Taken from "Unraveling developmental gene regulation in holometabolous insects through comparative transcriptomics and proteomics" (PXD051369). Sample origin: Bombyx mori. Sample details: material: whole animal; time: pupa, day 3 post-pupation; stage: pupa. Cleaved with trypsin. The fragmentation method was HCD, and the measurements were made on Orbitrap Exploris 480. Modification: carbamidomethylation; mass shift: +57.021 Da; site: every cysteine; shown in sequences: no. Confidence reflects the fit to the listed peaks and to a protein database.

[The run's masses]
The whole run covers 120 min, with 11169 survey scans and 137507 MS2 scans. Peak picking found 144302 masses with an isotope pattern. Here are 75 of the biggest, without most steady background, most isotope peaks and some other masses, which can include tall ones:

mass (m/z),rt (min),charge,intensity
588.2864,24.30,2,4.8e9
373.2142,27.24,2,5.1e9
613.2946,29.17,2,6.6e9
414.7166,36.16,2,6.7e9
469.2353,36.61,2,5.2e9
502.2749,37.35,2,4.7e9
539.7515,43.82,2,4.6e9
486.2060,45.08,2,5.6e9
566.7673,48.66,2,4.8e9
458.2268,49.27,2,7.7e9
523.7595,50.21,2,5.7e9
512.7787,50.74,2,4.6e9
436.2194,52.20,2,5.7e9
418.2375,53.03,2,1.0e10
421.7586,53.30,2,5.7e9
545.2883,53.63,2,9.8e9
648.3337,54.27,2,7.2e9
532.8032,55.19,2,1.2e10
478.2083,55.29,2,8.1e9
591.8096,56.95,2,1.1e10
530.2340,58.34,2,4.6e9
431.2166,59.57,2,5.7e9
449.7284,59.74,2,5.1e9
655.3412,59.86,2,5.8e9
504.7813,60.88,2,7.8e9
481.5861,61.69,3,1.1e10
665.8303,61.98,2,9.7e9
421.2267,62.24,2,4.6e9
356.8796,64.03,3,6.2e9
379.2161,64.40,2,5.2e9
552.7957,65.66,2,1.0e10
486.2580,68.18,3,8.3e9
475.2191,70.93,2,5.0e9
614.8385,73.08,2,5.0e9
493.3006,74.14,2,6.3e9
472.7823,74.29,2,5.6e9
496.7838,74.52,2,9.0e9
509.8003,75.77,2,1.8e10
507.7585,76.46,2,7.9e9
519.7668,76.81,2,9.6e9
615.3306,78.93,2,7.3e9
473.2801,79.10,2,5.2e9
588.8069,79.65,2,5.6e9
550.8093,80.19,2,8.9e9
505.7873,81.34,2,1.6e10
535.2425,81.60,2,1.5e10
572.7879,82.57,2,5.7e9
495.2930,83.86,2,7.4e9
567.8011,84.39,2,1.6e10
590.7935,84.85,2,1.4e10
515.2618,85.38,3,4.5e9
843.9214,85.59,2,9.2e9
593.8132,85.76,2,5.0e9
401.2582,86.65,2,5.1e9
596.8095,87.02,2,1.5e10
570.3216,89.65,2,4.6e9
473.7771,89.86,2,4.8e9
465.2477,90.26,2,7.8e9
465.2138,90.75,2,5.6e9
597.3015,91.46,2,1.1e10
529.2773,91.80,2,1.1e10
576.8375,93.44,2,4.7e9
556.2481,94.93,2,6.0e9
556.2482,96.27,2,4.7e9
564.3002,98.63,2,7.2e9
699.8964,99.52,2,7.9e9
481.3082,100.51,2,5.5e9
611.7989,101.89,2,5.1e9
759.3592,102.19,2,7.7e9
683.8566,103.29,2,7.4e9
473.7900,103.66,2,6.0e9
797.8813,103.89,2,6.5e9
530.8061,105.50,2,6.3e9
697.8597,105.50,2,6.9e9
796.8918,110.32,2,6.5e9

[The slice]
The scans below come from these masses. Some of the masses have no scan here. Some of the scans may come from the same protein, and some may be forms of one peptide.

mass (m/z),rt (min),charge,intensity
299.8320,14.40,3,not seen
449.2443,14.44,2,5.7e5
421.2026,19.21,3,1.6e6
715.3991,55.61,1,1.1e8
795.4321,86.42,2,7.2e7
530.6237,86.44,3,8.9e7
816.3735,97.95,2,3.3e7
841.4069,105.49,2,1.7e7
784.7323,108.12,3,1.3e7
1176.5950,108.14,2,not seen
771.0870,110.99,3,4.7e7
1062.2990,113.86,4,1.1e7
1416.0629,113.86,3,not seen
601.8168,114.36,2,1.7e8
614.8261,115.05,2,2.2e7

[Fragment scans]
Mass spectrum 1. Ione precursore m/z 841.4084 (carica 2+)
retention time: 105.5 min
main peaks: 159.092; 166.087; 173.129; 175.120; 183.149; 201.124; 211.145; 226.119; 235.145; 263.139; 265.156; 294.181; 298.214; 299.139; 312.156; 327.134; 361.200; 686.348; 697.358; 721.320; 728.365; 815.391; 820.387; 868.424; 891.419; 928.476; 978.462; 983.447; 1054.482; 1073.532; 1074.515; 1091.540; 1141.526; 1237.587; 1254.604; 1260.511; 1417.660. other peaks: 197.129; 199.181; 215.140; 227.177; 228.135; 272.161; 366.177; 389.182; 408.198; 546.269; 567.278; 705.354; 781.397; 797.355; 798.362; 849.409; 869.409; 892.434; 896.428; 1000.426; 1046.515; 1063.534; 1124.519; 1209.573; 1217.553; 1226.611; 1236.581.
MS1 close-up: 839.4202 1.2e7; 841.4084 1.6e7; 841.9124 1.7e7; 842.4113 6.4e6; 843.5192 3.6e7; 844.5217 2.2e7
Rank 1: SLADGNKEIYYYVF
Match probability: 99%
Also possible: nothing close
Annotated peaks: {"166.087": "y1", "265.156": "y2", "201.124": "b2", "272.161": "b3", "686.348": "b7", "815.391": "b8", "408.198": "b8++", "928.476": "b9", "1091.540": "b10", "546.269": "b10++", "1254.604": "b11", "1417.660": "b12", "978.462": "y7-H2O", "798.362": "b8-NH3", "1073.532": "b10-H2O", "1074.515": "b10-NH3", "1236.581": "b11-H2O", "1237.587": "b11-NH3", "173.129": "a2", "1226.611": "a11", "235.145": "internal YV-CO", "263.139": "internal YV", "299.139": "internal YY-CO", "327.134": "internal YY"}

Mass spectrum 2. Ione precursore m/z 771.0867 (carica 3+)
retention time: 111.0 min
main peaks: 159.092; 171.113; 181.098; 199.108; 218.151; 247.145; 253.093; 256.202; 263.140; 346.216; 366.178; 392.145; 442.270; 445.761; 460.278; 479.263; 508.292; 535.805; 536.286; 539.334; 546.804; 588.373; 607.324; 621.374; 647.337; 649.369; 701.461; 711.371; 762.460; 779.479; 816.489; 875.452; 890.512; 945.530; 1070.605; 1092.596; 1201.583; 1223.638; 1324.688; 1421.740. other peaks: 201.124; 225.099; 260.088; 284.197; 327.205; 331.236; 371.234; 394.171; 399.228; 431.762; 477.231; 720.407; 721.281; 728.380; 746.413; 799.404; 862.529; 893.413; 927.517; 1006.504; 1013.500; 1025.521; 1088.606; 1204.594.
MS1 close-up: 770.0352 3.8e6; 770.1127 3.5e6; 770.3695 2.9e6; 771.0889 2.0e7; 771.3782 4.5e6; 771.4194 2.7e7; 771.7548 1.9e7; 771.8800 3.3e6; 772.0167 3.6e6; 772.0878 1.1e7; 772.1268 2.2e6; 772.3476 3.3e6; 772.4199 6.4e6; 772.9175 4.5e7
Rank 1: not identified

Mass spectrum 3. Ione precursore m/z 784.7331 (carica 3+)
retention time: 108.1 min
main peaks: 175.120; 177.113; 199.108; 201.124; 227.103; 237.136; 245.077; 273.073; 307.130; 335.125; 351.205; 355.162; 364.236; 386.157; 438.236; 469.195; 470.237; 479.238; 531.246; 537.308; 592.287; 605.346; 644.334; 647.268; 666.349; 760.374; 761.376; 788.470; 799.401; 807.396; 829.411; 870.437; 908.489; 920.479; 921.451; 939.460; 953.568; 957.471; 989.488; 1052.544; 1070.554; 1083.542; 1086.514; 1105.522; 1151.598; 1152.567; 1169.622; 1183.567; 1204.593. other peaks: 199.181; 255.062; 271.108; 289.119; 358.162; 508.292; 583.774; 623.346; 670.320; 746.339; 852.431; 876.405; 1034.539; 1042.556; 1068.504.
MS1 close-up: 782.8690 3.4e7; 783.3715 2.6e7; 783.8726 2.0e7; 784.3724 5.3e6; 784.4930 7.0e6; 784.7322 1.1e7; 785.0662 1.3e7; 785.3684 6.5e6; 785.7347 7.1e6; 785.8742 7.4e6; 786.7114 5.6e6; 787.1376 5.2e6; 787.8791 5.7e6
Rank 1: [Acetyl]-EYLTLHASLVPEQYEVSGFK
Match probability: 80%
Also possible: nothing close
Annotated peaks: {"351.205": "y3", "438.236": "y4", "537.308": "y5", "666.349": "y6", "829.411": "y7", "1086.514": "y9", "1183.567": "y10", "592.287": "y10++", "335.125": "b2", "799.401": "b6", "870.437": "b7", "957.471": "b8", "479.238": "b8++", "1070.554": "b9", "1169.622": "b10", "1068.504": "y9-H2O", "583.774": "y10-NH3++", "531.246": "b4-H2O", "644.334": "b5-H2O", "852.431": "b7-H2O", "939.460": "b8-H2O", "470.237": "b8-H2O++", "1052.544": "b9-H2O", "307.130": "a2", "1042.556": "a9", "199.108": "internal PE-CO", "201.124": "internal SL", "227.103": "internal PE", "355.162": "internal PEQ", "647.268": "internal PEQYE", "746.339": "internal PEQYEV"}

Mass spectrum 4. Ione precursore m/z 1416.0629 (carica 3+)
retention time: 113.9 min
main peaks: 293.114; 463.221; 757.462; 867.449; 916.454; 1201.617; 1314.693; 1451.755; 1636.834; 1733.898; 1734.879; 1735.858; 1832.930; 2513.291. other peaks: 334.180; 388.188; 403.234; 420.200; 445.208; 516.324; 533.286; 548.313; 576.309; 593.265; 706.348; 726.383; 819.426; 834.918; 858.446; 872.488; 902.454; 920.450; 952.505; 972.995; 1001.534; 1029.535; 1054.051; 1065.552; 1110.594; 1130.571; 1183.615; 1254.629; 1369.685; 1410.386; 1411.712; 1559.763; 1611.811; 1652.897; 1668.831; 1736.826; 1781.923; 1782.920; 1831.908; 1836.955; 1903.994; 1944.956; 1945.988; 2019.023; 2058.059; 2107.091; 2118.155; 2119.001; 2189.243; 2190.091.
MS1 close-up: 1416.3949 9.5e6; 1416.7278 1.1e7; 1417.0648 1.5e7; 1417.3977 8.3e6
Rank 1: EYLGITAAGVAHADELGYLLAVDAVPGQHIAEEDQLIIDR
Match probability: 99%
Also possible: nothing close
Annotated peaks: {"403.234": "y3", "516.324": "y4", "757.462": "y6", "872.488": "y7", "1001.534": "y8", "1130.571": "y9", "1201.617": "y10", "1314.693": "y11", "1451.755": "y12", "726.383": "y12++", "1636.834": "y14", "1733.898": "y15", "867.449": "y15++", "1903.994": "y17", "952.505": "y17++", "2019.023": "y18", "293.114": "b2", "463.221": "b4", "576.309": "b5", "819.426": "b8", "1183.615": "b12", "1369.685": "b14", "1611.811": "b16", "1668.831": "b17", "834.918": "b17++", "1831.908": "b18", "916.454": "b18++", "1944.956": "b19", "972.995": "b19++", "2058.059": "b20", "1029.535": "b20++", "2513.291": "b25", "388.188": "b3-H2O", "445.208": "b4-H2O", "858.446": "b9-H2O", "548.313": "a5", "1410.386": "precursor-NH3+++", "334.180": "internal YLG", "420.200": "internal PGQH", "533.286": "internal PGQHI"}

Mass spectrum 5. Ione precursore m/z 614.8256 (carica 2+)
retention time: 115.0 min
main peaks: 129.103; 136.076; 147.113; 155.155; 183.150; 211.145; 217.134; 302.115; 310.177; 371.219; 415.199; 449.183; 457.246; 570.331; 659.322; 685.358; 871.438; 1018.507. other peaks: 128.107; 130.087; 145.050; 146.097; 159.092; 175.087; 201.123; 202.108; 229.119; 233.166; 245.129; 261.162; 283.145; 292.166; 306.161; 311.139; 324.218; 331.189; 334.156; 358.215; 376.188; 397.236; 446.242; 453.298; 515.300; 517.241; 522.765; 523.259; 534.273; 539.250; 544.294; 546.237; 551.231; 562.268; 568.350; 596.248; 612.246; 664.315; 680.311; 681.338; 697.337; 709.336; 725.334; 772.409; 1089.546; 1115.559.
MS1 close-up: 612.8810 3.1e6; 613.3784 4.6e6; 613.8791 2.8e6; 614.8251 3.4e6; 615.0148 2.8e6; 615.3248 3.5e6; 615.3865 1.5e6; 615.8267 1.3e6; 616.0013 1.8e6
Rank 1: [Delta:H(2)C(2)]-IAFWDLFYK
Match probability: 85%
Also possible: nothing close
Annotated peaks: {"147.113": "y1", "310.177": "y2", "457.246": "y3", "570.331": "y4", "685.358": "y5", "871.438": "y6", "1018.507": "y7", "1089.546": "y8", "211.145": "b2", "358.215": "b3", "544.294": "b4", "659.322": "b5", "772.409": "b6", "129.103": "y1-H2O", "130.087": "y1-NH3", "292.166": "y2-H2O", "183.150": "a2", "201.123": "internal DL-CO", "229.119": "internal DL", "233.166": "internal LF-CO", "261.162": "internal LF", "283.145": "internal FY-CO", "302.115": "internal WD", "306.161": "internal FW-CO", "311.139": "internal FY", "334.156": "internal FW", "376.188": "internal DLF", "415.199": "internal WDL", "449.183": "internal FWD", "539.250": "internal DLFY", "562.268": "internal FWDL", "136.076": "imm(Y)", "159.092": "imm(W)"}

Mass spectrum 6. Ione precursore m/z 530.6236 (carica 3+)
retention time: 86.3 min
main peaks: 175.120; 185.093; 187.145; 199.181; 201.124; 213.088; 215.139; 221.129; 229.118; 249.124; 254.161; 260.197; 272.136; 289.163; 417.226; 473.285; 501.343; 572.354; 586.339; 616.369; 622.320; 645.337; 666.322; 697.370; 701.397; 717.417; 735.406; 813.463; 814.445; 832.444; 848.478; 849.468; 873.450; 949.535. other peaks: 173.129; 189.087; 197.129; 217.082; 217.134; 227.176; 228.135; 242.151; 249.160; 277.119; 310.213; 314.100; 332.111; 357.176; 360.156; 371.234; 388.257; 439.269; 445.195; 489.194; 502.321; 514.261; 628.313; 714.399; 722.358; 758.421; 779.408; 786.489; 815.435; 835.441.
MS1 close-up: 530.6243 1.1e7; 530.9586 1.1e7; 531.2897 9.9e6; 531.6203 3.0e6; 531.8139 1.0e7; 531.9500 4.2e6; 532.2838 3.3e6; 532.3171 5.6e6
Rank 1: RPYLDIDTDLQLK
Match probability: 99%
Also possible: nothing close
Annotated peaks: {"260.197": "y2", "388.257": "y3", "501.343": "y4", "616.369": "y5", "717.417": "y6", "832.444": "y7", "254.161": "b2", "417.226": "b3", "645.337": "b5", "758.421": "b6", "873.450": "b7", "371.234": "y3-NH3", "628.313": "b5-NH3", "314.100": "internal DTD-H2O", "332.111": "internal DTD", "357.176": "internal DLQ", "445.195": "internal DIDT"}

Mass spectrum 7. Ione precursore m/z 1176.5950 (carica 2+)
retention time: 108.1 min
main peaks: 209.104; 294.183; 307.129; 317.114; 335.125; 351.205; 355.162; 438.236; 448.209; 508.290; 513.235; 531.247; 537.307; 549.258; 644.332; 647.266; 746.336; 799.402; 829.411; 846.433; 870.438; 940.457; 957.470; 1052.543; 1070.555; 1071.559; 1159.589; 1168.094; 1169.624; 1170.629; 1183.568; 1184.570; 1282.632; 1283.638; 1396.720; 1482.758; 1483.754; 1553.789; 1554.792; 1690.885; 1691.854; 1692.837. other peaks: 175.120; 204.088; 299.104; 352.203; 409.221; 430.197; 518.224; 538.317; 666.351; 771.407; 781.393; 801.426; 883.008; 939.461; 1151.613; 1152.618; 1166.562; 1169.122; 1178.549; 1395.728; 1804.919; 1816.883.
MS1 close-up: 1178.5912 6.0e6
Rank 1: [Acetyl]-EYLTLHASLVPEQYEVSGFK
Match probability: 85%
Also possible: nothing close
Annotated peaks: {"294.183": "y2", "351.205": "y3", "438.236": "y4", "537.307": "y5", "666.351": "y6", "829.411": "y7", "1183.568": "y10", "1282.632": "y11", "1482.758": "y13", "1553.789": "y14", "335.125": "b2", "448.209": "b3", "549.258": "b4", "799.402": "b6", "870.438": "b7", "957.470": "b8", "1070.555": "b9", "1169.624": "b10", "1395.728": "b12", "317.114": "b2-H2O", "430.197": "b3-H2O", "531.247": "b4-H2O", "644.332": "b5-H2O", "781.393": "b6-H2O", "939.461": "b8-H2O", "1052.543": "b9-H2O", "1151.613": "b10-H2O", "307.129": "a2", "771.407": "a6", "209.104": "internal HA", "355.162": "internal PEQ", "409.221": "internal LHAS", "518.224": "internal PEQY", "647.266": "internal PEQYE", "746.336": "internal PEQYEV", "1071.559": "b9 isotope", "1152.618": "b10-H2O isotope", "1170.629": "b10 isotope", "1184.570": "y10 isotope", "1283.638": "y11 isotope"}

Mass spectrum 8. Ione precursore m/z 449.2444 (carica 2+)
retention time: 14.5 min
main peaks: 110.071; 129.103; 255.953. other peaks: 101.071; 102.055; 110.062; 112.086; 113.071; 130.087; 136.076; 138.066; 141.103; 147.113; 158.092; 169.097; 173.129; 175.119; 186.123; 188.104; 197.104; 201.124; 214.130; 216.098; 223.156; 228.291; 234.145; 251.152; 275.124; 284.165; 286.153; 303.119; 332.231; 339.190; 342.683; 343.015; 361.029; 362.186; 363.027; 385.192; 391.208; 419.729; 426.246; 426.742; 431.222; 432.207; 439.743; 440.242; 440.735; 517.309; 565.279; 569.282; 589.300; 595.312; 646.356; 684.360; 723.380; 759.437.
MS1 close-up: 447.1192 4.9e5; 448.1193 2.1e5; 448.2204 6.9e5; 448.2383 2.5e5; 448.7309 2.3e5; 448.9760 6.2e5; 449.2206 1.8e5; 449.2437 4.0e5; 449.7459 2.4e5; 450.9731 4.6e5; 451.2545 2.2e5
Rank 1: GRPFHQR
Match probability: 60%
Also possible: nothing close
Annotated peaks: {"175.119": "y1", "440.242": "y3", "684.360": "y5", "342.683": "y5++", "214.130": "b2", "595.312": "b5", "723.380": "b6", "362.186": "b6++", "158.092": "y1-NH3", "286.153": "y2-NH3", "197.104": "b2-NH3", "440.735": "precursor-NH3++", "101.071": "imm(Q)", "110.071": "imm(H)", "112.086": "imm(R-NH3)"}

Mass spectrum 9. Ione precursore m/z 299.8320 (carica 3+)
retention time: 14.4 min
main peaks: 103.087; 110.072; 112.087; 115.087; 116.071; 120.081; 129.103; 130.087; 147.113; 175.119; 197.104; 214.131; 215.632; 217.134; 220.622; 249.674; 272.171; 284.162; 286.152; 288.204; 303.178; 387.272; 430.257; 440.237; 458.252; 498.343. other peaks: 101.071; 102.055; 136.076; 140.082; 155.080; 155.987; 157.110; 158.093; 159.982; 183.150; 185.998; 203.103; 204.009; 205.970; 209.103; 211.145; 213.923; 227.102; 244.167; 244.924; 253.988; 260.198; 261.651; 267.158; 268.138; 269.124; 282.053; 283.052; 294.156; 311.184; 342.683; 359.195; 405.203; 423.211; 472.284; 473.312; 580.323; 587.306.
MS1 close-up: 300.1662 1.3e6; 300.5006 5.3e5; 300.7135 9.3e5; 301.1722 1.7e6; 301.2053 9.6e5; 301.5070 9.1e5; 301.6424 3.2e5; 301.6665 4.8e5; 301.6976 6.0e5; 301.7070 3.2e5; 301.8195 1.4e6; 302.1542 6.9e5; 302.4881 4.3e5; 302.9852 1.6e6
Rank 1: GRPFHQR
Match probability: 99%
Also possible: nothing close
Annotated peaks: {"175.119": "y1", "303.178": "y2", "440.237": "y3", "220.622": "y3++", "587.306": "y4", "294.156": "y4++", "342.683": "y5++", "214.131": "b2", "311.184": "b3", "458.252": "b4", "157.110": "y1-H2O", "158.093": "y1-NH3", "286.152": "y2-NH3", "423.211": "y3-NH3", "197.104": "b2-NH3", "430.257": "a4", "101.071": "imm(Q)", "110.072": "imm(H)", "112.087": "imm(R-NH3)", "120.081": "imm(F)"}

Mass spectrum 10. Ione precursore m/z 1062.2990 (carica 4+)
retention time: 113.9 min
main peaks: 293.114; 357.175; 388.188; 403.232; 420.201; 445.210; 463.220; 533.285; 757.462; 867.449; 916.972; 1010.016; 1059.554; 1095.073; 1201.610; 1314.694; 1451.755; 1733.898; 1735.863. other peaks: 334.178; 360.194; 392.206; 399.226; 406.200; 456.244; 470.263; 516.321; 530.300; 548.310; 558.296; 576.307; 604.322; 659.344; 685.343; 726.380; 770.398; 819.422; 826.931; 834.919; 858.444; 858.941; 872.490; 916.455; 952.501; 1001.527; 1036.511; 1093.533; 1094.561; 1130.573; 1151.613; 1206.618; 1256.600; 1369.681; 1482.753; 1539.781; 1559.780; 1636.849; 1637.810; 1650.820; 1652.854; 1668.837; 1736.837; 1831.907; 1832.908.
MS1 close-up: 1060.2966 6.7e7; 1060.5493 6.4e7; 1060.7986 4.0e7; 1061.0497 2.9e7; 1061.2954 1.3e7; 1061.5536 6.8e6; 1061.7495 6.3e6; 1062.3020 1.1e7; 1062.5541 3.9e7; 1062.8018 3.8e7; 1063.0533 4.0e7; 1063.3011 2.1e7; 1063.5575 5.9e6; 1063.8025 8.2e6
Same neutral mass as scan 4, at another charge and at about the same time. Recurring here: that scan's y10, y11, y12, y12++, y14, y15, y15++ and y17++.
Rank 1: EYLGITAAGVAHADELGYLLAVDAVPGQHIAEEDQLIIDR
Match probability: 99%
Also possible: nothing close
Annotated peaks: {"403.232": "y3", "516.321": "y4", "757.462": "y6", "872.490": "y7", "1001.527": "y8", "1130.573": "y9", "1201.610": "y10", "1314.694": "y11", "1451.755": "y12", "726.380": "y12++", "1636.849": "y14", "1733.898": "y15", "867.449": "y15++", "916.972": "y16++", "952.501": "y17++", "1010.016": "y18++", "1059.554": "y19++", "1095.073": "y20++", "1151.613": "y21++", "293.114": "b2", "406.200": "b3", "463.220": "b4", "576.307": "b5", "819.422": "b8", "1369.681": "b14", "685.343": "b14++", "1668.837": "b17", "834.919": "b17++", "1831.907": "b18", "916.455": "b18++", "1206.618": "b35+++", "858.941": "y15-NH3++", "388.188": "b3-H2O", "445.210": "b4-H2O", "558.296": "b5-H2O", "659.344": "b6-H2O", "858.444": "b9-H2O", "1650.820": "b17-H2O", "1736.837": "b34-NH3++", "548.310": "a5", "334.178": "internal YLG", "399.226": "internal LAVD", "420.201": "internal PGQH", "470.263": "internal DQLI", "533.285": "internal PGQHI", "604.322": "internal PGQHIA", "1832.908": "b18 isotope"}

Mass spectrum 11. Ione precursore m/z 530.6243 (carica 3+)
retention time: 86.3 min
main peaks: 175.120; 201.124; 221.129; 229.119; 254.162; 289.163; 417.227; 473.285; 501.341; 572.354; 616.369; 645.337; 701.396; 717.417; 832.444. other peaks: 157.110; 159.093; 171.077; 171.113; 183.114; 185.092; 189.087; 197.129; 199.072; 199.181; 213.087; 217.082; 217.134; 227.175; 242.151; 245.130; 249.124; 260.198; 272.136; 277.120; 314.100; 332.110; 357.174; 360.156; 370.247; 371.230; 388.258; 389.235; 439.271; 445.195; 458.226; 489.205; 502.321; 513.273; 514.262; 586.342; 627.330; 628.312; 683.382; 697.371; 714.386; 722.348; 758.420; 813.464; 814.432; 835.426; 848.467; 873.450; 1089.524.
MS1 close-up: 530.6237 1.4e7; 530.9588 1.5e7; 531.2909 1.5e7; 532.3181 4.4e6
The same precursor as scan 6 and at about the same time. Recurring here: scan 6's b6, b7, y2, y3, y4, y5, y6 and y7.
Rank 1: RPYLDIDTDLQLK
Match probability: 99%
Also possible: nothing close
Annotated peaks: {"260.198": "y2", "388.258": "y3", "501.341": "y4", "616.369": "y5", "717.417": "y6", "832.444": "y7", "254.162": "b2", "417.227": "b3", "645.337": "b5", "758.420": "b6", "873.450": "b7", "1089.524": "b9", "370.247": "y3-H2O", "371.230": "y3-NH3", "814.432": "y7-H2O", "627.330": "b5-H2O", "628.312": "b5-NH3", "389.235": "a3", "189.087": "internal DT-CO", "199.072": "internal DT-H2O", "201.124": "internal LD-CO", "217.082": "internal DT", "229.119": "internal LD", "242.151": "internal LQ", "314.100": "internal DTD-H2O", "332.110": "internal DTD", "445.195": "internal DIDT", "458.226": "internal TDLQ"}

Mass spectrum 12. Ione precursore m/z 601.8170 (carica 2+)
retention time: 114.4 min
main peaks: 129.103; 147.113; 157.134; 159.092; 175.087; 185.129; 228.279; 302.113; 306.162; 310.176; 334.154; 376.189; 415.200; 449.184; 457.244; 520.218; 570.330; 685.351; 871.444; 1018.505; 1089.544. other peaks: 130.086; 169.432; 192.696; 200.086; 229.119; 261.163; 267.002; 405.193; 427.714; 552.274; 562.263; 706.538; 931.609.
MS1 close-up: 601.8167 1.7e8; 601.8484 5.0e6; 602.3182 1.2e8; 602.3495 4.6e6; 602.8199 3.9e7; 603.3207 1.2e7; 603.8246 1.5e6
Compared with scan 5, this peptide measures about 26.02 Da lighter. Recurring here: scan 5's y1, y2, y3, y4, y5, y6, y7 and y8. Shifted by that mass: scan 5's b2 to 185.129.
Rank 1: IAFWDLFYK
Match probability: 99%
Also possible: nothing close
Annotated peaks: {"147.113": "y1", "310.176": "y2", "457.244": "y3", "570.330": "y4", "685.351": "y5", "871.444": "y6", "1018.505": "y7", "1089.544": "y8", "185.129": "b2", "129.103": "y1-H2O", "130.086": "y1-NH3", "157.134": "a2", "229.119": "internal DL", "261.163": "internal LF", "302.113": "internal WD", "306.162": "internal FW-CO", "334.154": "internal FW", "376.189": "internal DLF", "405.193": "internal AFW", "415.200": "internal WDL", "449.184": "internal FWD", "520.218": "internal AFWD", "562.263": "internal FWDL", "159.092": "imm(W)"}

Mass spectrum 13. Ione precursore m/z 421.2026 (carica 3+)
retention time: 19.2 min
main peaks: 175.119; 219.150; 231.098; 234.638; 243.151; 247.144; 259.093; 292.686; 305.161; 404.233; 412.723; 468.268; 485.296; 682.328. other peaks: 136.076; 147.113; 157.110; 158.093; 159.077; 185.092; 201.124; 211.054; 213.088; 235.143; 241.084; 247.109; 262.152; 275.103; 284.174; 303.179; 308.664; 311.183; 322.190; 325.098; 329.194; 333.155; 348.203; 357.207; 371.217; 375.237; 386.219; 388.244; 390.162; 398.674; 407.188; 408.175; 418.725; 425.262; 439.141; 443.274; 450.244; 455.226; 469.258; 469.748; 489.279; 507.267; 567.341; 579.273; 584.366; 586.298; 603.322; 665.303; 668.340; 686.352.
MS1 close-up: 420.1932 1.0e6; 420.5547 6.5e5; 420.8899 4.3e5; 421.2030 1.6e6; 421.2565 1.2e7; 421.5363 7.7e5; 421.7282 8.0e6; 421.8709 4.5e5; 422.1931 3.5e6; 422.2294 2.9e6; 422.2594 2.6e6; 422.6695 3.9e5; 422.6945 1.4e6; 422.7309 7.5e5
Rank 1: unknown

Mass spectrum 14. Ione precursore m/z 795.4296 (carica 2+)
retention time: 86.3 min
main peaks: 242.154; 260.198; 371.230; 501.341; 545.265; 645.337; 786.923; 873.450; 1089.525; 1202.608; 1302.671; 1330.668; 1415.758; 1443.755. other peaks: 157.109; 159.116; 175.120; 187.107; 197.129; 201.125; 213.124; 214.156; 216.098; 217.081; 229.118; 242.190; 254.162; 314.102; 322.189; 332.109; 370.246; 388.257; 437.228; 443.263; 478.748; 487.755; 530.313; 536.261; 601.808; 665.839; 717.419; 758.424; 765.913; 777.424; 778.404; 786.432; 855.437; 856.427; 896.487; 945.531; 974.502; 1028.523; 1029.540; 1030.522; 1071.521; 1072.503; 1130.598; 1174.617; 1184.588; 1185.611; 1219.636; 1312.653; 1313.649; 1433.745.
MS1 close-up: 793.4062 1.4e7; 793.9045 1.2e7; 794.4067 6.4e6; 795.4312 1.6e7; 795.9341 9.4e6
Same neutral mass as scan 6, in a different charge state and at about the same time. Shared peaks include scan 6's b2, b5, b6, b7, y2, y3, y4 and y6.
Rank 1: RPYLDIDTDLQLK
Match probability: 99%
Also possible: nothing close
Annotated peaks: {"260.198": "y2", "388.257": "y3", "501.341": "y4", "717.419": "y6", "945.531": "y8", "254.162": "b2", "530.313": "b4", "645.337": "b5", "758.424": "b6", "873.450": "b7", "437.228": "b7++", "974.502": "b8", "487.755": "b8++", "1089.525": "b9", "545.265": "b9++", "1202.608": "b10", "601.808": "b10++", "1330.668": "b11", "665.839": "b11++", "1443.755": "b12", "242.190": "y2-H2O", "370.246": "y3-H2O", "371.230": "y3-NH3", "1415.758": "y12-H2O", "855.437": "b7-H2O", "856.427": "b7-NH3", "478.748": "b8-H2O++", "1071.521": "b9-H2O", "1072.503": "b9-NH3", "536.261": "b9-H2O++", "1312.653": "b11-H2O", "1313.649": "b11-NH3", "1174.617": "a10", "1302.671": "a11", "786.432": "precursor-H2O++", "786.923": "precursor-NH3++", "201.125": "internal LD-CO", "217.081": "internal DT", "229.118": "internal LD", "314.102": "internal DTD-H2O", "332.109": "internal DTD"}

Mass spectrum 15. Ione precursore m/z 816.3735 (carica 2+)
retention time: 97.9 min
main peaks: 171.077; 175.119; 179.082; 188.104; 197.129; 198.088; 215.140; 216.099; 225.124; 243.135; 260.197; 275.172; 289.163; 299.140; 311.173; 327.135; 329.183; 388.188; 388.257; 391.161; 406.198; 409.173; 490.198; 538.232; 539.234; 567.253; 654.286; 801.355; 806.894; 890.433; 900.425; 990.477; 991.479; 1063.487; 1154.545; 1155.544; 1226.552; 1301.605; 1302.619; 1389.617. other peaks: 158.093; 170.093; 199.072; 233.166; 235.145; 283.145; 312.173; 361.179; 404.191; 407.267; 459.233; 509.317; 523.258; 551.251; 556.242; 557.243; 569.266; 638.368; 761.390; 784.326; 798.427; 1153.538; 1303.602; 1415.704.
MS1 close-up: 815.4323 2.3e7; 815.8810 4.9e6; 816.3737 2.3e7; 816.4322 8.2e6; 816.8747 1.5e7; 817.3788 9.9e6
Rank 1: EIYYYVFSYDGGR
Match probability: 99%
Also possible: nothing close
Annotated peaks: {"175.119": "y1", "289.163": "y3", "404.191": "y4", "567.253": "y5", "654.286": "y6", "801.355": "y7", "900.425": "y8", "1063.487": "y9", "1226.552": "y10", "1389.617": "y11", "243.135": "b2", "406.198": "b3", "569.266": "b4", "158.093": "y1-NH3", "784.326": "y7-NH3", "225.124": "b2-H2O", "388.188": "b3-H2O", "551.251": "b4-H2O", "215.140": "a2", "299.140": "internal YY-CO", "327.135": "internal YY", "490.198": "internal YYY"}

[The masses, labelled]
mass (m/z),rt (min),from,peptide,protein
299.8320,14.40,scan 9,GRPFHQR,Carboxylic ester hydrolase (A0A8R2AJI1)
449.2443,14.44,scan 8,GRPFHQR (uncertain),"Carboxylic ester hydrolase (A0A8R2AJI1), if the peptide is right"
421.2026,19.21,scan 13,unknown,-
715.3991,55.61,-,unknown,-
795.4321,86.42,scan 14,RPYLDIDTDLQLK,Carboxylic ester hydrolase (A0A8R2AJI1)
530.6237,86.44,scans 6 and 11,RPYLDIDTDLQLK,Carboxylic ester hydrolase (A0A8R2AJI1)
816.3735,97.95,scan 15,EIYYYVFSYDGGR,Carboxylic ester hydrolase (A0A8R2AJI1)
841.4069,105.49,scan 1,SLADGNKEIYYYVF,Carboxylic ester hydrolase (A0A8R2AJI1)
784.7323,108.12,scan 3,[Acetyl]-EYLTLHASLVPEQYEVSGFK (uncertain),"Carboxylic ester hydrolase (A0A8R2AJI1), if the peptide is right"
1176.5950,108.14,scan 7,[Acetyl]-EYLTLHASLVPEQYEVSGFK,Carboxylic ester hydrolase (A0A8R2AJI1)
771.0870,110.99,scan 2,unknown,-
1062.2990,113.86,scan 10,EYLGITAAGVAHADELGYLLAVDAVPGQHIAEEDQLIIDR,Carboxylic ester hydrolase (A0A8R2AJI1)
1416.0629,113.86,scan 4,EYLGITAAGVAHADELGYLLAVDAVPGQHIAEEDQLIIDR,Carboxylic ester hydrolase (A0A8R2AJI1)
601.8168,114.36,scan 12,IAFWDLFYK,Carboxylic ester hydrolase (A0A8R2AJI1)
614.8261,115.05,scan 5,[Delta:H(2)C(2)]-IAFWDLFYK,Carboxylic ester hydrolase (A0A8R2AJI1)

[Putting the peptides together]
- Scans 1, 4, 5, 6, 7, 9, 10, 11, 12, 14 and 15: 7 peptides of Carboxylic ester hydrolase (A0A8R2AJI1). These scans cover residues 327-346, 402-421, 426-465 and 499-527 of its 534 residues. Scans 3 and 8 may belong here too.